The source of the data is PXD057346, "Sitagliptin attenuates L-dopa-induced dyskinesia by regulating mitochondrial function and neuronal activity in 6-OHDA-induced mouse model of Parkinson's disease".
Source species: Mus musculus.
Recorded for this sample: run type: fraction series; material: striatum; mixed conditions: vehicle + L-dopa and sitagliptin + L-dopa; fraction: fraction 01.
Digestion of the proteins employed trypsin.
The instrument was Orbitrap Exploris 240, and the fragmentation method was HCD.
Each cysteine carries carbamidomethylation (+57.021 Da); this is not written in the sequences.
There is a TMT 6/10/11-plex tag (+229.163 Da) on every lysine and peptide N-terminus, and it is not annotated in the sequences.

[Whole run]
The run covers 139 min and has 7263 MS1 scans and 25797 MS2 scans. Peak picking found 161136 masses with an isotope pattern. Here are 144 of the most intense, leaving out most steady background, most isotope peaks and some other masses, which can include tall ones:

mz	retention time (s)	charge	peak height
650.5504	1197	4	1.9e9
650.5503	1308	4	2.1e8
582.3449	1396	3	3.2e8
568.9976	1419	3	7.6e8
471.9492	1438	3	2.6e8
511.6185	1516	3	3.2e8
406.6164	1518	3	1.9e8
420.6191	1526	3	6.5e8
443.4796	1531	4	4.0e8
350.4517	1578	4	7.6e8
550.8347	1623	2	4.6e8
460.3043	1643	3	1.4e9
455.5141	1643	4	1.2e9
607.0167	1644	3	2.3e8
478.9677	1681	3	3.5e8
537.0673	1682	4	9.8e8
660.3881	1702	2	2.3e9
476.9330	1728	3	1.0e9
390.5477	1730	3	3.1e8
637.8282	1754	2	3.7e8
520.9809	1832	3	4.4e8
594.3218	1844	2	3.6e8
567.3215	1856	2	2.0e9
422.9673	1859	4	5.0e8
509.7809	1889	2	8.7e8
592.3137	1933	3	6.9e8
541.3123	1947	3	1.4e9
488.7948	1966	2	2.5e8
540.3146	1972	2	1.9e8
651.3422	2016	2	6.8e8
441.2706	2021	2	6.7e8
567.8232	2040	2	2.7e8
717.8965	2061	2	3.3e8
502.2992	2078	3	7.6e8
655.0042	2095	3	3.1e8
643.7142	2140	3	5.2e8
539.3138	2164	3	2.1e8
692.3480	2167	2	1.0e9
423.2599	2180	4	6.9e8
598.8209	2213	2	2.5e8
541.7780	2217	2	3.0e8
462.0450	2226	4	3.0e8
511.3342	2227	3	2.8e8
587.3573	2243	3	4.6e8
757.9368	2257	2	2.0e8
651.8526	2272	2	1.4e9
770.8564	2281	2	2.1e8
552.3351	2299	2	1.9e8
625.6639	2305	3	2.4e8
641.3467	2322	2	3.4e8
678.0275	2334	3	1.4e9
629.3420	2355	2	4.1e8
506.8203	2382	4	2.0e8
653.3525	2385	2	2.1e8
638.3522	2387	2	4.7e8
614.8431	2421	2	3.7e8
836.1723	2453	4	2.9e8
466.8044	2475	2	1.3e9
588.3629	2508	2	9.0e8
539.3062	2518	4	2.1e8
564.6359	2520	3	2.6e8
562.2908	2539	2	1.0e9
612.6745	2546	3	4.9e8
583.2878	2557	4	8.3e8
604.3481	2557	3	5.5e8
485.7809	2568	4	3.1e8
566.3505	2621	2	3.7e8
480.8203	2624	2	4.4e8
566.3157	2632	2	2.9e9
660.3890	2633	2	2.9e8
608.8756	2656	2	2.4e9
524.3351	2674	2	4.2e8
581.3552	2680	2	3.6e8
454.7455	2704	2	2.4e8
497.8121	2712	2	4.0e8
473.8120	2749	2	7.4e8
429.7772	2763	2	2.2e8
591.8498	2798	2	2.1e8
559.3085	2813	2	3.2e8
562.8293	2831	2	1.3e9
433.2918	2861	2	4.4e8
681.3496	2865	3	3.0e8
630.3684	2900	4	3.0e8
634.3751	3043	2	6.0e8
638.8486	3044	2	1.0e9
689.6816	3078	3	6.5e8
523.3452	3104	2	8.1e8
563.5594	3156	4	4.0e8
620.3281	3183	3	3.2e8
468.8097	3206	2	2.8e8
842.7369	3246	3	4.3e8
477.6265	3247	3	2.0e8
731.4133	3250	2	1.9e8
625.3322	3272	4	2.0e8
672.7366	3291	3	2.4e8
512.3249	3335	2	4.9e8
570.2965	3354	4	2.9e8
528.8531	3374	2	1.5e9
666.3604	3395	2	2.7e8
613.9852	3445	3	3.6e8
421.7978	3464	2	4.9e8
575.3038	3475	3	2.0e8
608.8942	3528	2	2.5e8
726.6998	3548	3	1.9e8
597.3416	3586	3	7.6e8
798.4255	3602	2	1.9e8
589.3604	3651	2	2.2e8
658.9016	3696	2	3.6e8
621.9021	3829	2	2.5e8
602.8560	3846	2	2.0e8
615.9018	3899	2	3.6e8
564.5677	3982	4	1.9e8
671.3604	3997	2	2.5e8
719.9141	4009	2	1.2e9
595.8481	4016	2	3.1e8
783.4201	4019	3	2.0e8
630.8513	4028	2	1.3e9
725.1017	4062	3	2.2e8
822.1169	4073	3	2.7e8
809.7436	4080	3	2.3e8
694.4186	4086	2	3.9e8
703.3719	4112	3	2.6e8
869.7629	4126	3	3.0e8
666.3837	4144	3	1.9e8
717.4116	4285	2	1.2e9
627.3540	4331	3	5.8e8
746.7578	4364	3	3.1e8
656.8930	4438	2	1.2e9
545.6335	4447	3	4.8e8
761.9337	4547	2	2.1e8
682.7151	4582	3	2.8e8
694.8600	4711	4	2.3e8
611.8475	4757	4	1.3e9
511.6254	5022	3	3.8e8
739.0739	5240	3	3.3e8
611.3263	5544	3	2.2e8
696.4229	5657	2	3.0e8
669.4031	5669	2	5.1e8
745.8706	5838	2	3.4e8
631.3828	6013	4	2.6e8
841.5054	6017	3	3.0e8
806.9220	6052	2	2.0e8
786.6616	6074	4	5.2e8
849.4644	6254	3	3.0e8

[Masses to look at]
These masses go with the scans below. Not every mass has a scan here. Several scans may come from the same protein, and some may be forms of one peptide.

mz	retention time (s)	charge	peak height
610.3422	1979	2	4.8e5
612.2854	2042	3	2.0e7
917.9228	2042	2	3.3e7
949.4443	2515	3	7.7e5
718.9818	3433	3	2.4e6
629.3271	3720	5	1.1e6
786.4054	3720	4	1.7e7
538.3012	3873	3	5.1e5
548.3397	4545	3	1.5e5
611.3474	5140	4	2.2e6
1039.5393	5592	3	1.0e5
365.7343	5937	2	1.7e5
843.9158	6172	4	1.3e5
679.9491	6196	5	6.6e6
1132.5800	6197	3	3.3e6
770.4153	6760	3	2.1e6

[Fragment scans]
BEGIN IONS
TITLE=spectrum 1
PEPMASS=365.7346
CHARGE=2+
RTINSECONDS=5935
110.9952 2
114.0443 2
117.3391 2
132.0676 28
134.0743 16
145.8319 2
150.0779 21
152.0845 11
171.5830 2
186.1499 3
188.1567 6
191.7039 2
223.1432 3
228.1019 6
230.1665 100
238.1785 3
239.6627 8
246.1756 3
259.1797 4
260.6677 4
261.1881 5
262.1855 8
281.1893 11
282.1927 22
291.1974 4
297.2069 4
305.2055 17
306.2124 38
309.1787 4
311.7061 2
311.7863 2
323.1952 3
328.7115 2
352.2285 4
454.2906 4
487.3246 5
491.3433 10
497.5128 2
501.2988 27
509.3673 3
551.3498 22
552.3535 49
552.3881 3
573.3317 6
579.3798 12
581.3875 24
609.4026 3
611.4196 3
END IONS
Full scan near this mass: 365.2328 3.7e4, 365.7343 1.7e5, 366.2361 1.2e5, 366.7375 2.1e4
Matches: unidentified

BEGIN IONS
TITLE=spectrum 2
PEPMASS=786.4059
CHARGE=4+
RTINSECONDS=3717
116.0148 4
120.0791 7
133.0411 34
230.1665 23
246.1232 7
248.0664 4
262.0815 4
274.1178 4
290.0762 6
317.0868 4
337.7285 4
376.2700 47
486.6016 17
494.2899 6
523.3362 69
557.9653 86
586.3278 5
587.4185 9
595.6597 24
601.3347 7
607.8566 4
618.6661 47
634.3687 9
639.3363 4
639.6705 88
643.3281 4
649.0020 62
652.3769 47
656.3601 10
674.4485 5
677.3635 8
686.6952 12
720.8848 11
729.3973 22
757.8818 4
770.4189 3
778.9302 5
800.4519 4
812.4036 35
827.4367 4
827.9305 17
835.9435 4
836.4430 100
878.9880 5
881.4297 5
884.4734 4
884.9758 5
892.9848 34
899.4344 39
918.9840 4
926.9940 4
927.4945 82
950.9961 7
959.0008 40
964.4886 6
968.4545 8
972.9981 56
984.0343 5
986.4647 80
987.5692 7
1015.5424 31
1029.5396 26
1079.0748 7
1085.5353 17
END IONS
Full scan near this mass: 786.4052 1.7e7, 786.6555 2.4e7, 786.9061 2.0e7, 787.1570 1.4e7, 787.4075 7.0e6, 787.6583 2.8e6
Matches:
  KSPSEARQDVDLCLVSSCEFK 99%
Protein: Microtubule-associated protein 1B (Map1b, P14873)
Fragment matches:
- y1, 376.2700
- y2, 523.3362
- y3, 652.3769
- y4, 812.4036
- y5, 899.4344
- y6, 986.4647
- y7, 1085.5353
- b1, 587.4185
- b2, 674.4485
- b2^2, 337.7285
- b5, 987.5692
- b5^2, 494.2899
- b7^2, 607.8566
- b9^2, 729.3973
- b9^3, 486.6016
- b10^2, 778.9302
- b11^2, 836.4430
- b11^3, 557.9653
- b12^2, 892.9848
- b12^3, 595.6597
- b13^2, 972.9981
- b13^3, 649.0020
- b14^2, 1029.5396
- b14^3, 686.6952
- b15^2, 1079.0748
- y3-H2O, 634.3687
- y5-H2O, 881.4297
- y6-H2O, 968.4545
- b9-NH3^2, 720.8848
- b10-NH3^2, 770.4189
- b11-H2O^2, 827.4367
- b11-NH3^2, 827.9305
- b12-NH3^2, 884.4734
- b13-NH3^2, 964.4886
- internal-LC-CO, 246.1232
- internal-SC, 248.0664
- internal-CE-CO, 262.0815
- internal-LC, 274.1178
- internal-CE, 290.0762
- imm(F), 120.0791
- imm(C(cam)), 133.0411
- whole tag, 230.1665
- b12-NH3^2 M+1, 884.9758

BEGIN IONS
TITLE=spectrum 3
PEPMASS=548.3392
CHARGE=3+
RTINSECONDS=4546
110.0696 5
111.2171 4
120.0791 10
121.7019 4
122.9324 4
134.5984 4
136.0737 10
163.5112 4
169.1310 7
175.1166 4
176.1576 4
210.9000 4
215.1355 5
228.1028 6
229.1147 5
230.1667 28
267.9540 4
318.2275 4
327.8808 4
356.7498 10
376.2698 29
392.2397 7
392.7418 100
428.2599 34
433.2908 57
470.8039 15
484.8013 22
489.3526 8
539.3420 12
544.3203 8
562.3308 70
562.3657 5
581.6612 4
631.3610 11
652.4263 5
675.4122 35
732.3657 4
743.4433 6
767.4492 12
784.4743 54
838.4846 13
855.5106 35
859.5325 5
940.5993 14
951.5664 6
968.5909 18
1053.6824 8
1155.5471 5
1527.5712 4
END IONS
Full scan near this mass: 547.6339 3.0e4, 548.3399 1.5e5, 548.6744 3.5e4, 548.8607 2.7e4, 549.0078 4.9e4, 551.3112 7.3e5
Matches:
  RAVLDALLEGK 99%
Protein: Microtubule-associated protein 1B (Map1b, P14873) (or a close relative)
Fragment matches:
- y1, 376.2698
- y2, 433.2908
- y3, 562.3308
- y4, 675.4122
- y6, 859.5325
- b5, 784.4743
- b5^2, 392.7418
- b6, 855.5106
- b6^2, 428.2599
- b7, 968.5909
- b7^2, 484.8013
- y3-H2O, 544.3203
- b3-NH3, 539.3420
- b4-NH3, 652.4263
- b5-NH3, 767.4492
- b6-NH3, 838.4846
- b7-NH3, 951.5664
- a7, 940.5993
- internal-LD, 229.1147
- whole tag, 230.1667

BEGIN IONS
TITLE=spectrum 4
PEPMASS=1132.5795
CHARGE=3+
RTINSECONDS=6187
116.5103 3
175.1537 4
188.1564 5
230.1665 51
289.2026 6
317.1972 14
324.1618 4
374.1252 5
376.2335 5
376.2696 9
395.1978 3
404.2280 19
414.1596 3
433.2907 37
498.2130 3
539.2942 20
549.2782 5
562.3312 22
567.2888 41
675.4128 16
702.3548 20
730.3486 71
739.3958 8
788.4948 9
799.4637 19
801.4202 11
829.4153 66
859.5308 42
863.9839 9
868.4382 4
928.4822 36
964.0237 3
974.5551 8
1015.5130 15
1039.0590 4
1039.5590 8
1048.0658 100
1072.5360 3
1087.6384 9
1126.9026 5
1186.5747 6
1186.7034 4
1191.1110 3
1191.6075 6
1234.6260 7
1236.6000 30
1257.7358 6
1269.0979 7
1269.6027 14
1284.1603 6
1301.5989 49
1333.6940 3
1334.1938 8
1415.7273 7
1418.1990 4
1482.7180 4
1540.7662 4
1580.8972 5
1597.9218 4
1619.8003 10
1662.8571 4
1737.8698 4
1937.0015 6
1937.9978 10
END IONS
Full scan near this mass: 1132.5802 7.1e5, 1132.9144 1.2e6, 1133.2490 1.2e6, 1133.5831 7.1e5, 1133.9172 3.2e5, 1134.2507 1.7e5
Against scan 3, this peptide measures about 1752.72 Da heavier. Recurring here: that scan's y1, y2, y3, y4 and y6. Shifted by that mass, divided by the ion's charge: scan 3's b5^2 to 1269.0979 (b22^2 here).
Matches:
  SSYYVVSGNDPAAEEPSRAVLDALLEGK 99%
Protein: Microtubule-associated protein 1B (Map1b, P14873)
Fragment matches:
- y1, 376.2696
- y2, 433.2907
- y3, 562.3312
- y4, 675.4128
- y5, 788.4948
- y6, 859.5308
- y7, 974.5551
- y8, 1087.6384
- y9, 1186.7034
- y10, 1257.7358
- y13, 1597.9218
- y13^2, 799.4637
- y14^2, 863.9839
- y16^2, 964.0237
- y18^2, 1048.0658
- y21^2, 1191.1110
- y22^2, 1234.6260
- y23^2, 1284.1603
- y24^2, 1333.6940
- b1, 317.1972
- b2, 404.2280
- b3, 567.2888
- b4, 730.3486
- b5, 829.4153
- b6, 928.4822
- b7, 1015.5130
- b8, 1072.5360
- b9, 1186.5747
- b10, 1301.5989
- b22^2, 1269.0979
- y13-NH3, 1580.8972
- y18-H2O^2, 1039.0590
- y18-NH3^2, 1039.5590
- b3-H2O, 549.2782
- a1, 289.2026
- a2, 376.2335
- a3, 539.2942
- a4, 702.3548
- a5, 801.4202
- parent-NH3^3, 1126.9026
- internal-SGND, 374.1252
- internal-SYY, 414.1596
- internal-PAAEE, 498.2130
- whole tag, 230.1665
- y21^2 M+1, 1191.6075
- b22^2 M+1, 1269.6027
- y24^2 M+1, 1334.1938

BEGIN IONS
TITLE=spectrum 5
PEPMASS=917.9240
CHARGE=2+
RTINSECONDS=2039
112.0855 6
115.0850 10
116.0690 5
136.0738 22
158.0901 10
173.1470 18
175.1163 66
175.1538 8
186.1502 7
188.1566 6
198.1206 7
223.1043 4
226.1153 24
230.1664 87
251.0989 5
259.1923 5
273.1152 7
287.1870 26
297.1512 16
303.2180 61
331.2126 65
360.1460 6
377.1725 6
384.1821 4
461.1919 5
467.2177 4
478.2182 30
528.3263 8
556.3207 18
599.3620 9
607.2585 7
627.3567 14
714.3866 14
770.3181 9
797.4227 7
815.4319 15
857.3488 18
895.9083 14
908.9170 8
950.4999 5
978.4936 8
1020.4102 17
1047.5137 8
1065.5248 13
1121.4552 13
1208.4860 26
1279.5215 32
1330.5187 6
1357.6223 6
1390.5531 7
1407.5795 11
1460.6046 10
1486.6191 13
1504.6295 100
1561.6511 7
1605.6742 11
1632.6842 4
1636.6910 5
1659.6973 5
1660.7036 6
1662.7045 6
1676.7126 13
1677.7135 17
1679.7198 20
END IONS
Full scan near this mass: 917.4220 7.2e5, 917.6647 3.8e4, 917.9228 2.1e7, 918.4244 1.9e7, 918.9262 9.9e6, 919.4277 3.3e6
Matches:
  TPQASTYSYETSDR 99%
Protein: Microtubule-associated protein 1B (Map1b, P14873)
Fragment matches:
- y1, 175.1163
- y3, 377.1725
- y4, 478.2182
- y5, 607.2585
- y6, 770.3181
- y7, 857.3488
- y8, 1020.4102
- y9, 1121.4552
- y10, 1208.4860
- y11, 1279.5215
- y12, 1407.5795
- y13, 1504.6295
- b1, 331.2126
- b3, 556.3207
- b4, 627.3567
- b5, 714.3866
- b6, 815.4319
- b7, 978.4936
- b8, 1065.5248
- b10, 1357.6223
- y1-NH3, 158.0901
- y2-NH3, 273.1152
- y3-NH3, 360.1460
- y4-NH3, 461.1919
- y12-NH3, 1390.5531
- y13-H2O, 1486.6191
- b6-H2O, 797.4227
- b8-H2O, 1047.5137
- a1, 303.2180
- a3, 528.3263
- a4, 599.3620
- a7, 950.4999
- parent-H2O^2, 908.9170
- internal-PQ-CO, 198.1206
- internal-YS-CO, 223.1043
- internal-PQ, 226.1153
- internal-YS, 251.0989
- internal-PQA, 297.1512
- internal-PQAS, 384.1821
- imm(R-NH3), 112.0855
- imm(Y), 136.0738
- whole tag, 230.1664

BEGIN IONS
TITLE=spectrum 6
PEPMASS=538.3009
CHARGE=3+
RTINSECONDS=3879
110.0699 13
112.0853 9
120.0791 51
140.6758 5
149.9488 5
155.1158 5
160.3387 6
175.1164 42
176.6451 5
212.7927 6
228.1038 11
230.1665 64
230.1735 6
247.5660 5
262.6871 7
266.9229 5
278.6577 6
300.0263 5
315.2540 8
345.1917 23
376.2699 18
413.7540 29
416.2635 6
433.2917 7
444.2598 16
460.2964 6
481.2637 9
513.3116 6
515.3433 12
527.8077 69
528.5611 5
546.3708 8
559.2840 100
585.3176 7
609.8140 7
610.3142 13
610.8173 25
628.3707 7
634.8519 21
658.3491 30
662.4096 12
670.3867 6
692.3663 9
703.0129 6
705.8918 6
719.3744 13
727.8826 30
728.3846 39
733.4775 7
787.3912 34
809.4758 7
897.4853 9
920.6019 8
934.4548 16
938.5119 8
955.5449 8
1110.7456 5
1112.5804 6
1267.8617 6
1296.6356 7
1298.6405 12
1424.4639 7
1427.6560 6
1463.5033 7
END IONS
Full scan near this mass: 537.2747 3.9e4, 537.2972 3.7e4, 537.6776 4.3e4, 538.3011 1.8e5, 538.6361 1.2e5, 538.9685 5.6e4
Matches:
  N(+0.98)VDVEFFKR 99%
Protein: Microtubule-associated protein 1B (Map1b, P14873)
Fragment matches:
- y1, 175.1164
- y4^2, 413.7540
- y5, 955.5449
- y6^2, 527.8077
- y7^2, 585.3176
- y8^2, 634.8519
- b1, 345.1917
- b2, 444.2598
- b3, 559.2840
- b4, 658.3491
- b5, 787.3912
- b6, 934.4548
- y2-NH3, 515.3433
- y3-NH3, 662.4096
- y4-NH3, 809.4758
- y5-NH3, 938.5119
- a2, 416.2635
- imm(R-NH3), 112.0853
- imm(F), 120.0791
- whole tag, 230.1665

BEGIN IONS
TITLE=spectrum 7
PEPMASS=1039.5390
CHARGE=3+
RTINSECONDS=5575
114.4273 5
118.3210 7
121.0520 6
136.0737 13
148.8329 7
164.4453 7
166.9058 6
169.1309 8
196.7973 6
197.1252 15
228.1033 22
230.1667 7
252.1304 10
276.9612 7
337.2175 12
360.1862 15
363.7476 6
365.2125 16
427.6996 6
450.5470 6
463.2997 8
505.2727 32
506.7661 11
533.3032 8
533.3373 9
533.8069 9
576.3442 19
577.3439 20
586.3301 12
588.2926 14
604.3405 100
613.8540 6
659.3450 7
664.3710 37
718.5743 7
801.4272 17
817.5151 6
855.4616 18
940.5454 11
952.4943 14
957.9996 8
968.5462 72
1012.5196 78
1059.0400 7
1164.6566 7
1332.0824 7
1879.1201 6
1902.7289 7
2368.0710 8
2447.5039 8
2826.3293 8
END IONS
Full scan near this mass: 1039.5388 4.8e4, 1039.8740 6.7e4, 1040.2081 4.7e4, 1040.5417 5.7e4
Matches:
  SSTVPPGLPVYLDLCYIPNHSNSK 90%
Protein: Microtubule-associated protein 1B (Map1b, P14873)
Fragment matches:
- y2, 463.2997
- y3, 577.3439
- y4, 664.3710
- y5, 801.4272
- y7, 1012.5196
- y7^2, 506.7661
- b3, 505.2727
- b4, 604.3405
- b7, 855.4616
- b8, 968.5462
- b10, 1164.6566
- b4-H2O, 586.3301
- a4, 576.3442
- a8, 940.5454
- internal-VP-CO, 169.1309
- internal-VP, 197.1252
- internal-PPG, 252.1304
- internal-PVY, 360.1862
- internal-PPGL, 365.2125
- internal-PVYLD, 588.2926
- imm(Y), 136.0737
- whole tag, 230.1667

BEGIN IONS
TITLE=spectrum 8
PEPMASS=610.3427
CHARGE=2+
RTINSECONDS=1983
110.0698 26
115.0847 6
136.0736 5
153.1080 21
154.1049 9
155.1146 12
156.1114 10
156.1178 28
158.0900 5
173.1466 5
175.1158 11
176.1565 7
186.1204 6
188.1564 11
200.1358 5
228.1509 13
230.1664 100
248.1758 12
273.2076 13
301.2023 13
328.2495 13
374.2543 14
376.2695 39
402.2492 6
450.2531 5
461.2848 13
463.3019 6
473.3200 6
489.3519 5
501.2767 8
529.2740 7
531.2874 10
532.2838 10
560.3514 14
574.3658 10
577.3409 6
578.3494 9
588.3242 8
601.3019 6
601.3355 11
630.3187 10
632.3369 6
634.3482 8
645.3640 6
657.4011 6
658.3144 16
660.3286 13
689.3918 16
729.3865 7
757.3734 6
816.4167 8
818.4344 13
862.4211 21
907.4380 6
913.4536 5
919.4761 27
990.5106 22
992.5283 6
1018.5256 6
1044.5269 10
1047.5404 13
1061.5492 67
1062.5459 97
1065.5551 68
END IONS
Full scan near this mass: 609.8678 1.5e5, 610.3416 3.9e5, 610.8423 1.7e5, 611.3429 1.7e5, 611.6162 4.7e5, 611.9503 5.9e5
Matches: no reliable match

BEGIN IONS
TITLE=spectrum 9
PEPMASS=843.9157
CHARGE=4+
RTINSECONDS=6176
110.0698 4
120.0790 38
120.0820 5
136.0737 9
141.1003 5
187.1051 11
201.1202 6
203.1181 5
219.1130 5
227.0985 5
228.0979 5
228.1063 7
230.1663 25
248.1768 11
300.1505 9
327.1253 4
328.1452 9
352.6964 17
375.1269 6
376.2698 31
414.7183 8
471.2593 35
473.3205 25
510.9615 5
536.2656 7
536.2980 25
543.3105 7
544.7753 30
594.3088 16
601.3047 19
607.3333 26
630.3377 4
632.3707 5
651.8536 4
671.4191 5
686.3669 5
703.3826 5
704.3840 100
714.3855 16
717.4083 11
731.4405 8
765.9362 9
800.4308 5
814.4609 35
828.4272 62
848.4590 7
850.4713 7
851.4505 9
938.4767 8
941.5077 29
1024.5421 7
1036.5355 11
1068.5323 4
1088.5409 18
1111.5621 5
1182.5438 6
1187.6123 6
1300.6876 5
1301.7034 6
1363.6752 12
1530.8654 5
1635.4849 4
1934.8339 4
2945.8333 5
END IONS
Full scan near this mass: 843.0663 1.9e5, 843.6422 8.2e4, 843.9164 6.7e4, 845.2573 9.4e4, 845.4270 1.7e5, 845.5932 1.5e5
Matches:
  QQDLNIM(+15.99)VLASSSTVVMQDESFPACK 99%
Protein: Microtubule-associated protein 1B (Map1b, P14873)
Fragment matches:
- y1, 376.2698
- y2, 536.2980
- y3, 607.3333
- y4, 704.3840
- y4^2, 352.6964
- y5, 851.4505
- y6, 938.4767
- y8, 1182.5438
- b3, 601.3047
- b4, 714.3855
- b5, 828.4272
- b6, 941.5077
- b7, 1088.5409
- b8, 1187.6123
- b9, 1300.6876
- b7-CH4SO, 1024.5421
- a5, 800.4308
- internal-TV, 201.1202
- internal-MQD, 375.1269
- imm(F), 120.0790
- whole tag, 230.1663

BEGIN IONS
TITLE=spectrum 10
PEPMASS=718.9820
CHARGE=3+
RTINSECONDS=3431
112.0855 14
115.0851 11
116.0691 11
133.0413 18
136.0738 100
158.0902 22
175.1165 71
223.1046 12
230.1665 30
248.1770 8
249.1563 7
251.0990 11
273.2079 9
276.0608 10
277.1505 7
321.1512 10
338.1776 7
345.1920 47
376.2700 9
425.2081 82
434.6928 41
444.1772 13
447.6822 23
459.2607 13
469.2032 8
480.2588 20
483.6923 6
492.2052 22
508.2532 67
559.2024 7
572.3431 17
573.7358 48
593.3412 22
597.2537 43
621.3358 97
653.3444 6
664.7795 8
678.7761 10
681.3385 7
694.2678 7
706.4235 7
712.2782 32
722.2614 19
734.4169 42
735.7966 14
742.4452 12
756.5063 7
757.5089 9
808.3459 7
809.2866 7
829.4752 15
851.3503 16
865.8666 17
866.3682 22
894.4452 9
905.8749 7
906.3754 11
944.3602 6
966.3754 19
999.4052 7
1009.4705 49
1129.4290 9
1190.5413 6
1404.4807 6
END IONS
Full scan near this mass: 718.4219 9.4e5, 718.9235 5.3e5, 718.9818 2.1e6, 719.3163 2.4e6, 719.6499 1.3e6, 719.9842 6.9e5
Matches:
  DYLLCDYN(+0.98)RDGDSYR 99%
Protein: F-actin-capping protein subunit beta (Capzb, P47757)
Fragment matches:
- y1, 175.1165
- y2, 338.1776
- y3, 425.2081
- y5, 597.2537
- y6, 712.2782
- y7^2, 434.6928
- y8^2, 492.2052
- y9^2, 573.7358
- y14^2, 905.8749
- b1, 345.1920
- b2, 508.2532
- b3, 621.3358
- b4, 734.4169
- b5, 894.4452
- b6, 1009.4705
- b12^2, 865.8666
- y1-NH3, 158.0902
- y2-NH3, 321.1512
- y6-H2O, 694.2678
- y7-NH3, 851.3503
- y8-NH3, 966.3754
- y8-NH3^2, 483.6923
- y9-NH3, 1129.4290
- y11-NH3, 1404.4807
- a2, 480.2588
- a3, 593.3412
- a4, 706.4235
- internal-SY-CO, 223.1046
- internal-YL-CO, 249.1563
- internal-SY, 251.0990
- internal-CD, 276.0608
- internal-YL, 277.1505
- internal-N(+0.98)RDG, 444.1772
- imm(R-NH3), 112.0855
- imm(C(cam)), 133.0413
- imm(Y), 136.0738
- whole tag, 230.1665
- b12^2 M+1, 866.3682
- y14^2 M+1, 906.3754

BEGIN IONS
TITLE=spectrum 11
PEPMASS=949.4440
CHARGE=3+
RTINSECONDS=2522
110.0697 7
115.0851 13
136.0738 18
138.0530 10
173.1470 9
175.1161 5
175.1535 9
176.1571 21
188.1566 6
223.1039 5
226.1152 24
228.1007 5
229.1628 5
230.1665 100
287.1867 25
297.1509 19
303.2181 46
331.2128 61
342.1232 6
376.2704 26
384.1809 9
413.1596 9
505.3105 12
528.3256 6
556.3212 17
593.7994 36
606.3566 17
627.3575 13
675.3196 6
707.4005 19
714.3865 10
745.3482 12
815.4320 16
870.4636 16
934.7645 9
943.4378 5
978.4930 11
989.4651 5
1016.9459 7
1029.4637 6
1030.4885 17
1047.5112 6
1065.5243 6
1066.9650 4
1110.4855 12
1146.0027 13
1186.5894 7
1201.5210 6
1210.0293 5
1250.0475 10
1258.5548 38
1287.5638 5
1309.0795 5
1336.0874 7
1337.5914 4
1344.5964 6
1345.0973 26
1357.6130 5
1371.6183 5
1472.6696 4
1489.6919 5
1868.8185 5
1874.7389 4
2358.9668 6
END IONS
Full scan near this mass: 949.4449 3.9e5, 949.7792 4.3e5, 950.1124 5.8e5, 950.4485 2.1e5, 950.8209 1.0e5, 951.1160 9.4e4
Relative to scan 5, this peptide measures about 1011.48 Da heavier. Recurring here: scan 5's b1, b3, b4, b5, b6, b7 and b8. Moved by the same mass: scan 5's y1 to 1186.5894 (y7 here), y4 to 1489.6919 (y10 here), y7 to 1868.8185 (y13 here).
Matches:
  TPQASTYSYETSDRCYTTEK 99%
Protein: Microtubule-associated protein 1B (Map1b, P14873)
Fragment matches:
- y1, 376.2704
- y2, 505.3105
- y3, 606.3566
- y4, 707.4005
- y5, 870.4636
- y6, 1030.4885
- y7, 1186.5894
- y7^2, 593.7994
- y10, 1489.6919
- y10^2, 745.3482
- y13, 1868.8185
- y15^2, 1066.9650
- y16^2, 1110.4855
- y17^2, 1146.0027
- y18^2, 1210.0293
- y19^2, 1258.5548
- b1, 331.2128
- b3, 556.3212
- b4, 627.3575
- b5, 714.3865
- b6, 815.4320
- b7, 978.4930
- b8, 1065.5243
- y9-NH3, 1371.6183
- y10-NH3, 1472.6696
- y18-NH3^2, 1201.5210
- y19-NH3^2, 1250.0475
- b8-H2O, 1047.5112
- a1, 303.2181
- a3, 528.3256
- parent-H2O^3, 943.4378
- internal-PQ, 226.1152
- internal-PQA, 297.1509
- internal-PQAS, 384.1809
- imm(Y), 136.0738
- whole tag, 230.1665

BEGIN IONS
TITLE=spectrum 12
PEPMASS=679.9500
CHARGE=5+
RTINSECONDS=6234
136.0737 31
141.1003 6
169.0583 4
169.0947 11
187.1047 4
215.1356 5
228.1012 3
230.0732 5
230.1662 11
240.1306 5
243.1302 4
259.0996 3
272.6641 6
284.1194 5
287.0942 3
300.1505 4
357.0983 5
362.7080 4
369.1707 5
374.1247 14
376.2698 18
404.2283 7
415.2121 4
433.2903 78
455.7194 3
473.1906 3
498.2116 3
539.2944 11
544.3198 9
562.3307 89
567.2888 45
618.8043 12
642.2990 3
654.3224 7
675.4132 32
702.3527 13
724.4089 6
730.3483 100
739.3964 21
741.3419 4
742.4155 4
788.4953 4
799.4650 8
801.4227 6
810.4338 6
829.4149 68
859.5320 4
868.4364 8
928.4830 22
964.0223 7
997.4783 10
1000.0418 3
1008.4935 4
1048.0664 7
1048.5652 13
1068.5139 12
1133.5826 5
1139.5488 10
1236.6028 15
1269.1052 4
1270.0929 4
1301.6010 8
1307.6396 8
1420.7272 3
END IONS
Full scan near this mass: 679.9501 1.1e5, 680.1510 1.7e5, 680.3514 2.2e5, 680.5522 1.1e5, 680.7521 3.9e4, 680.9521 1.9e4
Same neutral mass as scan 4, in a different charge state. Recurring here: scan 4's y2, y3, y4, y5, y6, y13^2, y16^2 and y18^2.
Matches:
  SSYYVVSGNDPAAEEPSRAVLDALLEGK 99%
Protein: Microtubule-associated protein 1B (Map1b, P14873)
Fragment matches:
- y1, 376.2698
- y2, 433.2903
- y3, 562.3307
- y4, 675.4132
- y5, 788.4953
- y6, 859.5320
- y13^2, 799.4650
- y16^2, 964.0223
- y18^2, 1048.0664
- b2, 404.2283
- b3, 567.2888
- b4, 730.3483
- b5, 829.4149
- b6, 928.4830
- b10, 1301.6010
- b22^2, 1269.1052
- y3-H2O, 544.3198
- y3-H2O^2, 272.6641
- a3, 539.2944
- a4, 702.3527
- a5, 801.4227
- internal-PA-CO, 141.1003
- internal-PA, 169.0947
- internal-VS, 187.1047
- internal-LE-CO, 215.1356
- internal-ND, 230.0732
- internal-PAA, 240.1306
- internal-LE, 243.1302
- internal-SGN, 259.0996
- internal-DPA, 284.1194
- internal-GND, 287.0942
- internal-LDA, 300.1505
- internal-PAAE, 369.1707
- internal-SGND, 374.1247
- internal-PAAEE, 498.2116
- imm(Y), 136.0737
- whole tag, 230.1662
- y18^2 M+1, 1048.5652

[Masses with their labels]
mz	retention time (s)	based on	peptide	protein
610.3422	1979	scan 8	unknown	-
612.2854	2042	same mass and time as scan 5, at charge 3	TPQASTYSYETSDR	Map1b
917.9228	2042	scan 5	TPQASTYSYETSDR	Map1b
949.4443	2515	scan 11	TPQASTYSYETSDRCYTTEK	Map1b
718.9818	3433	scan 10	DYLLCDYN(+0.98)RDGDSYR	Capzb
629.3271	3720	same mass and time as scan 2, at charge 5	KSPSEARQDVDLCLVSSCEFK	Map1b
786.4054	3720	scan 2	KSPSEARQDVDLCLVSSCEFK	Map1b
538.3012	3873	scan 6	N(+0.98)VDVEFFKR	Map1b
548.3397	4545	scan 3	RAVLDALLEGK	Map1b (or a close relative)
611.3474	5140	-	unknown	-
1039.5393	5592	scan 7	SSTVPPGLPVYLDLCYIPNHSNSK	Map1b
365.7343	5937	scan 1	unknown	-
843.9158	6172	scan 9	QQDLNIM(+15.99)VLASSSTVVMQDESFPACK	Map1b
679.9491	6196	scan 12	SSYYVVSGNDPAAEEPSRAVLDALLEGK	Map1b
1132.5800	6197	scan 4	SSYYVVSGNDPAAEEPSRAVLDALLEGK	Map1b
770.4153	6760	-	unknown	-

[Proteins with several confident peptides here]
- Scans 2, 3, 4, 5, 6, 7, 9, 11 and 12: 8 peptides of Microtubule-associated protein 1B (Map1b, P14873). These scans cover residues 2047-2087, 2343-2375, 2378-2405 and 2436-2461 of its 2464 residues. 1 of the peptides could also come from a close relative.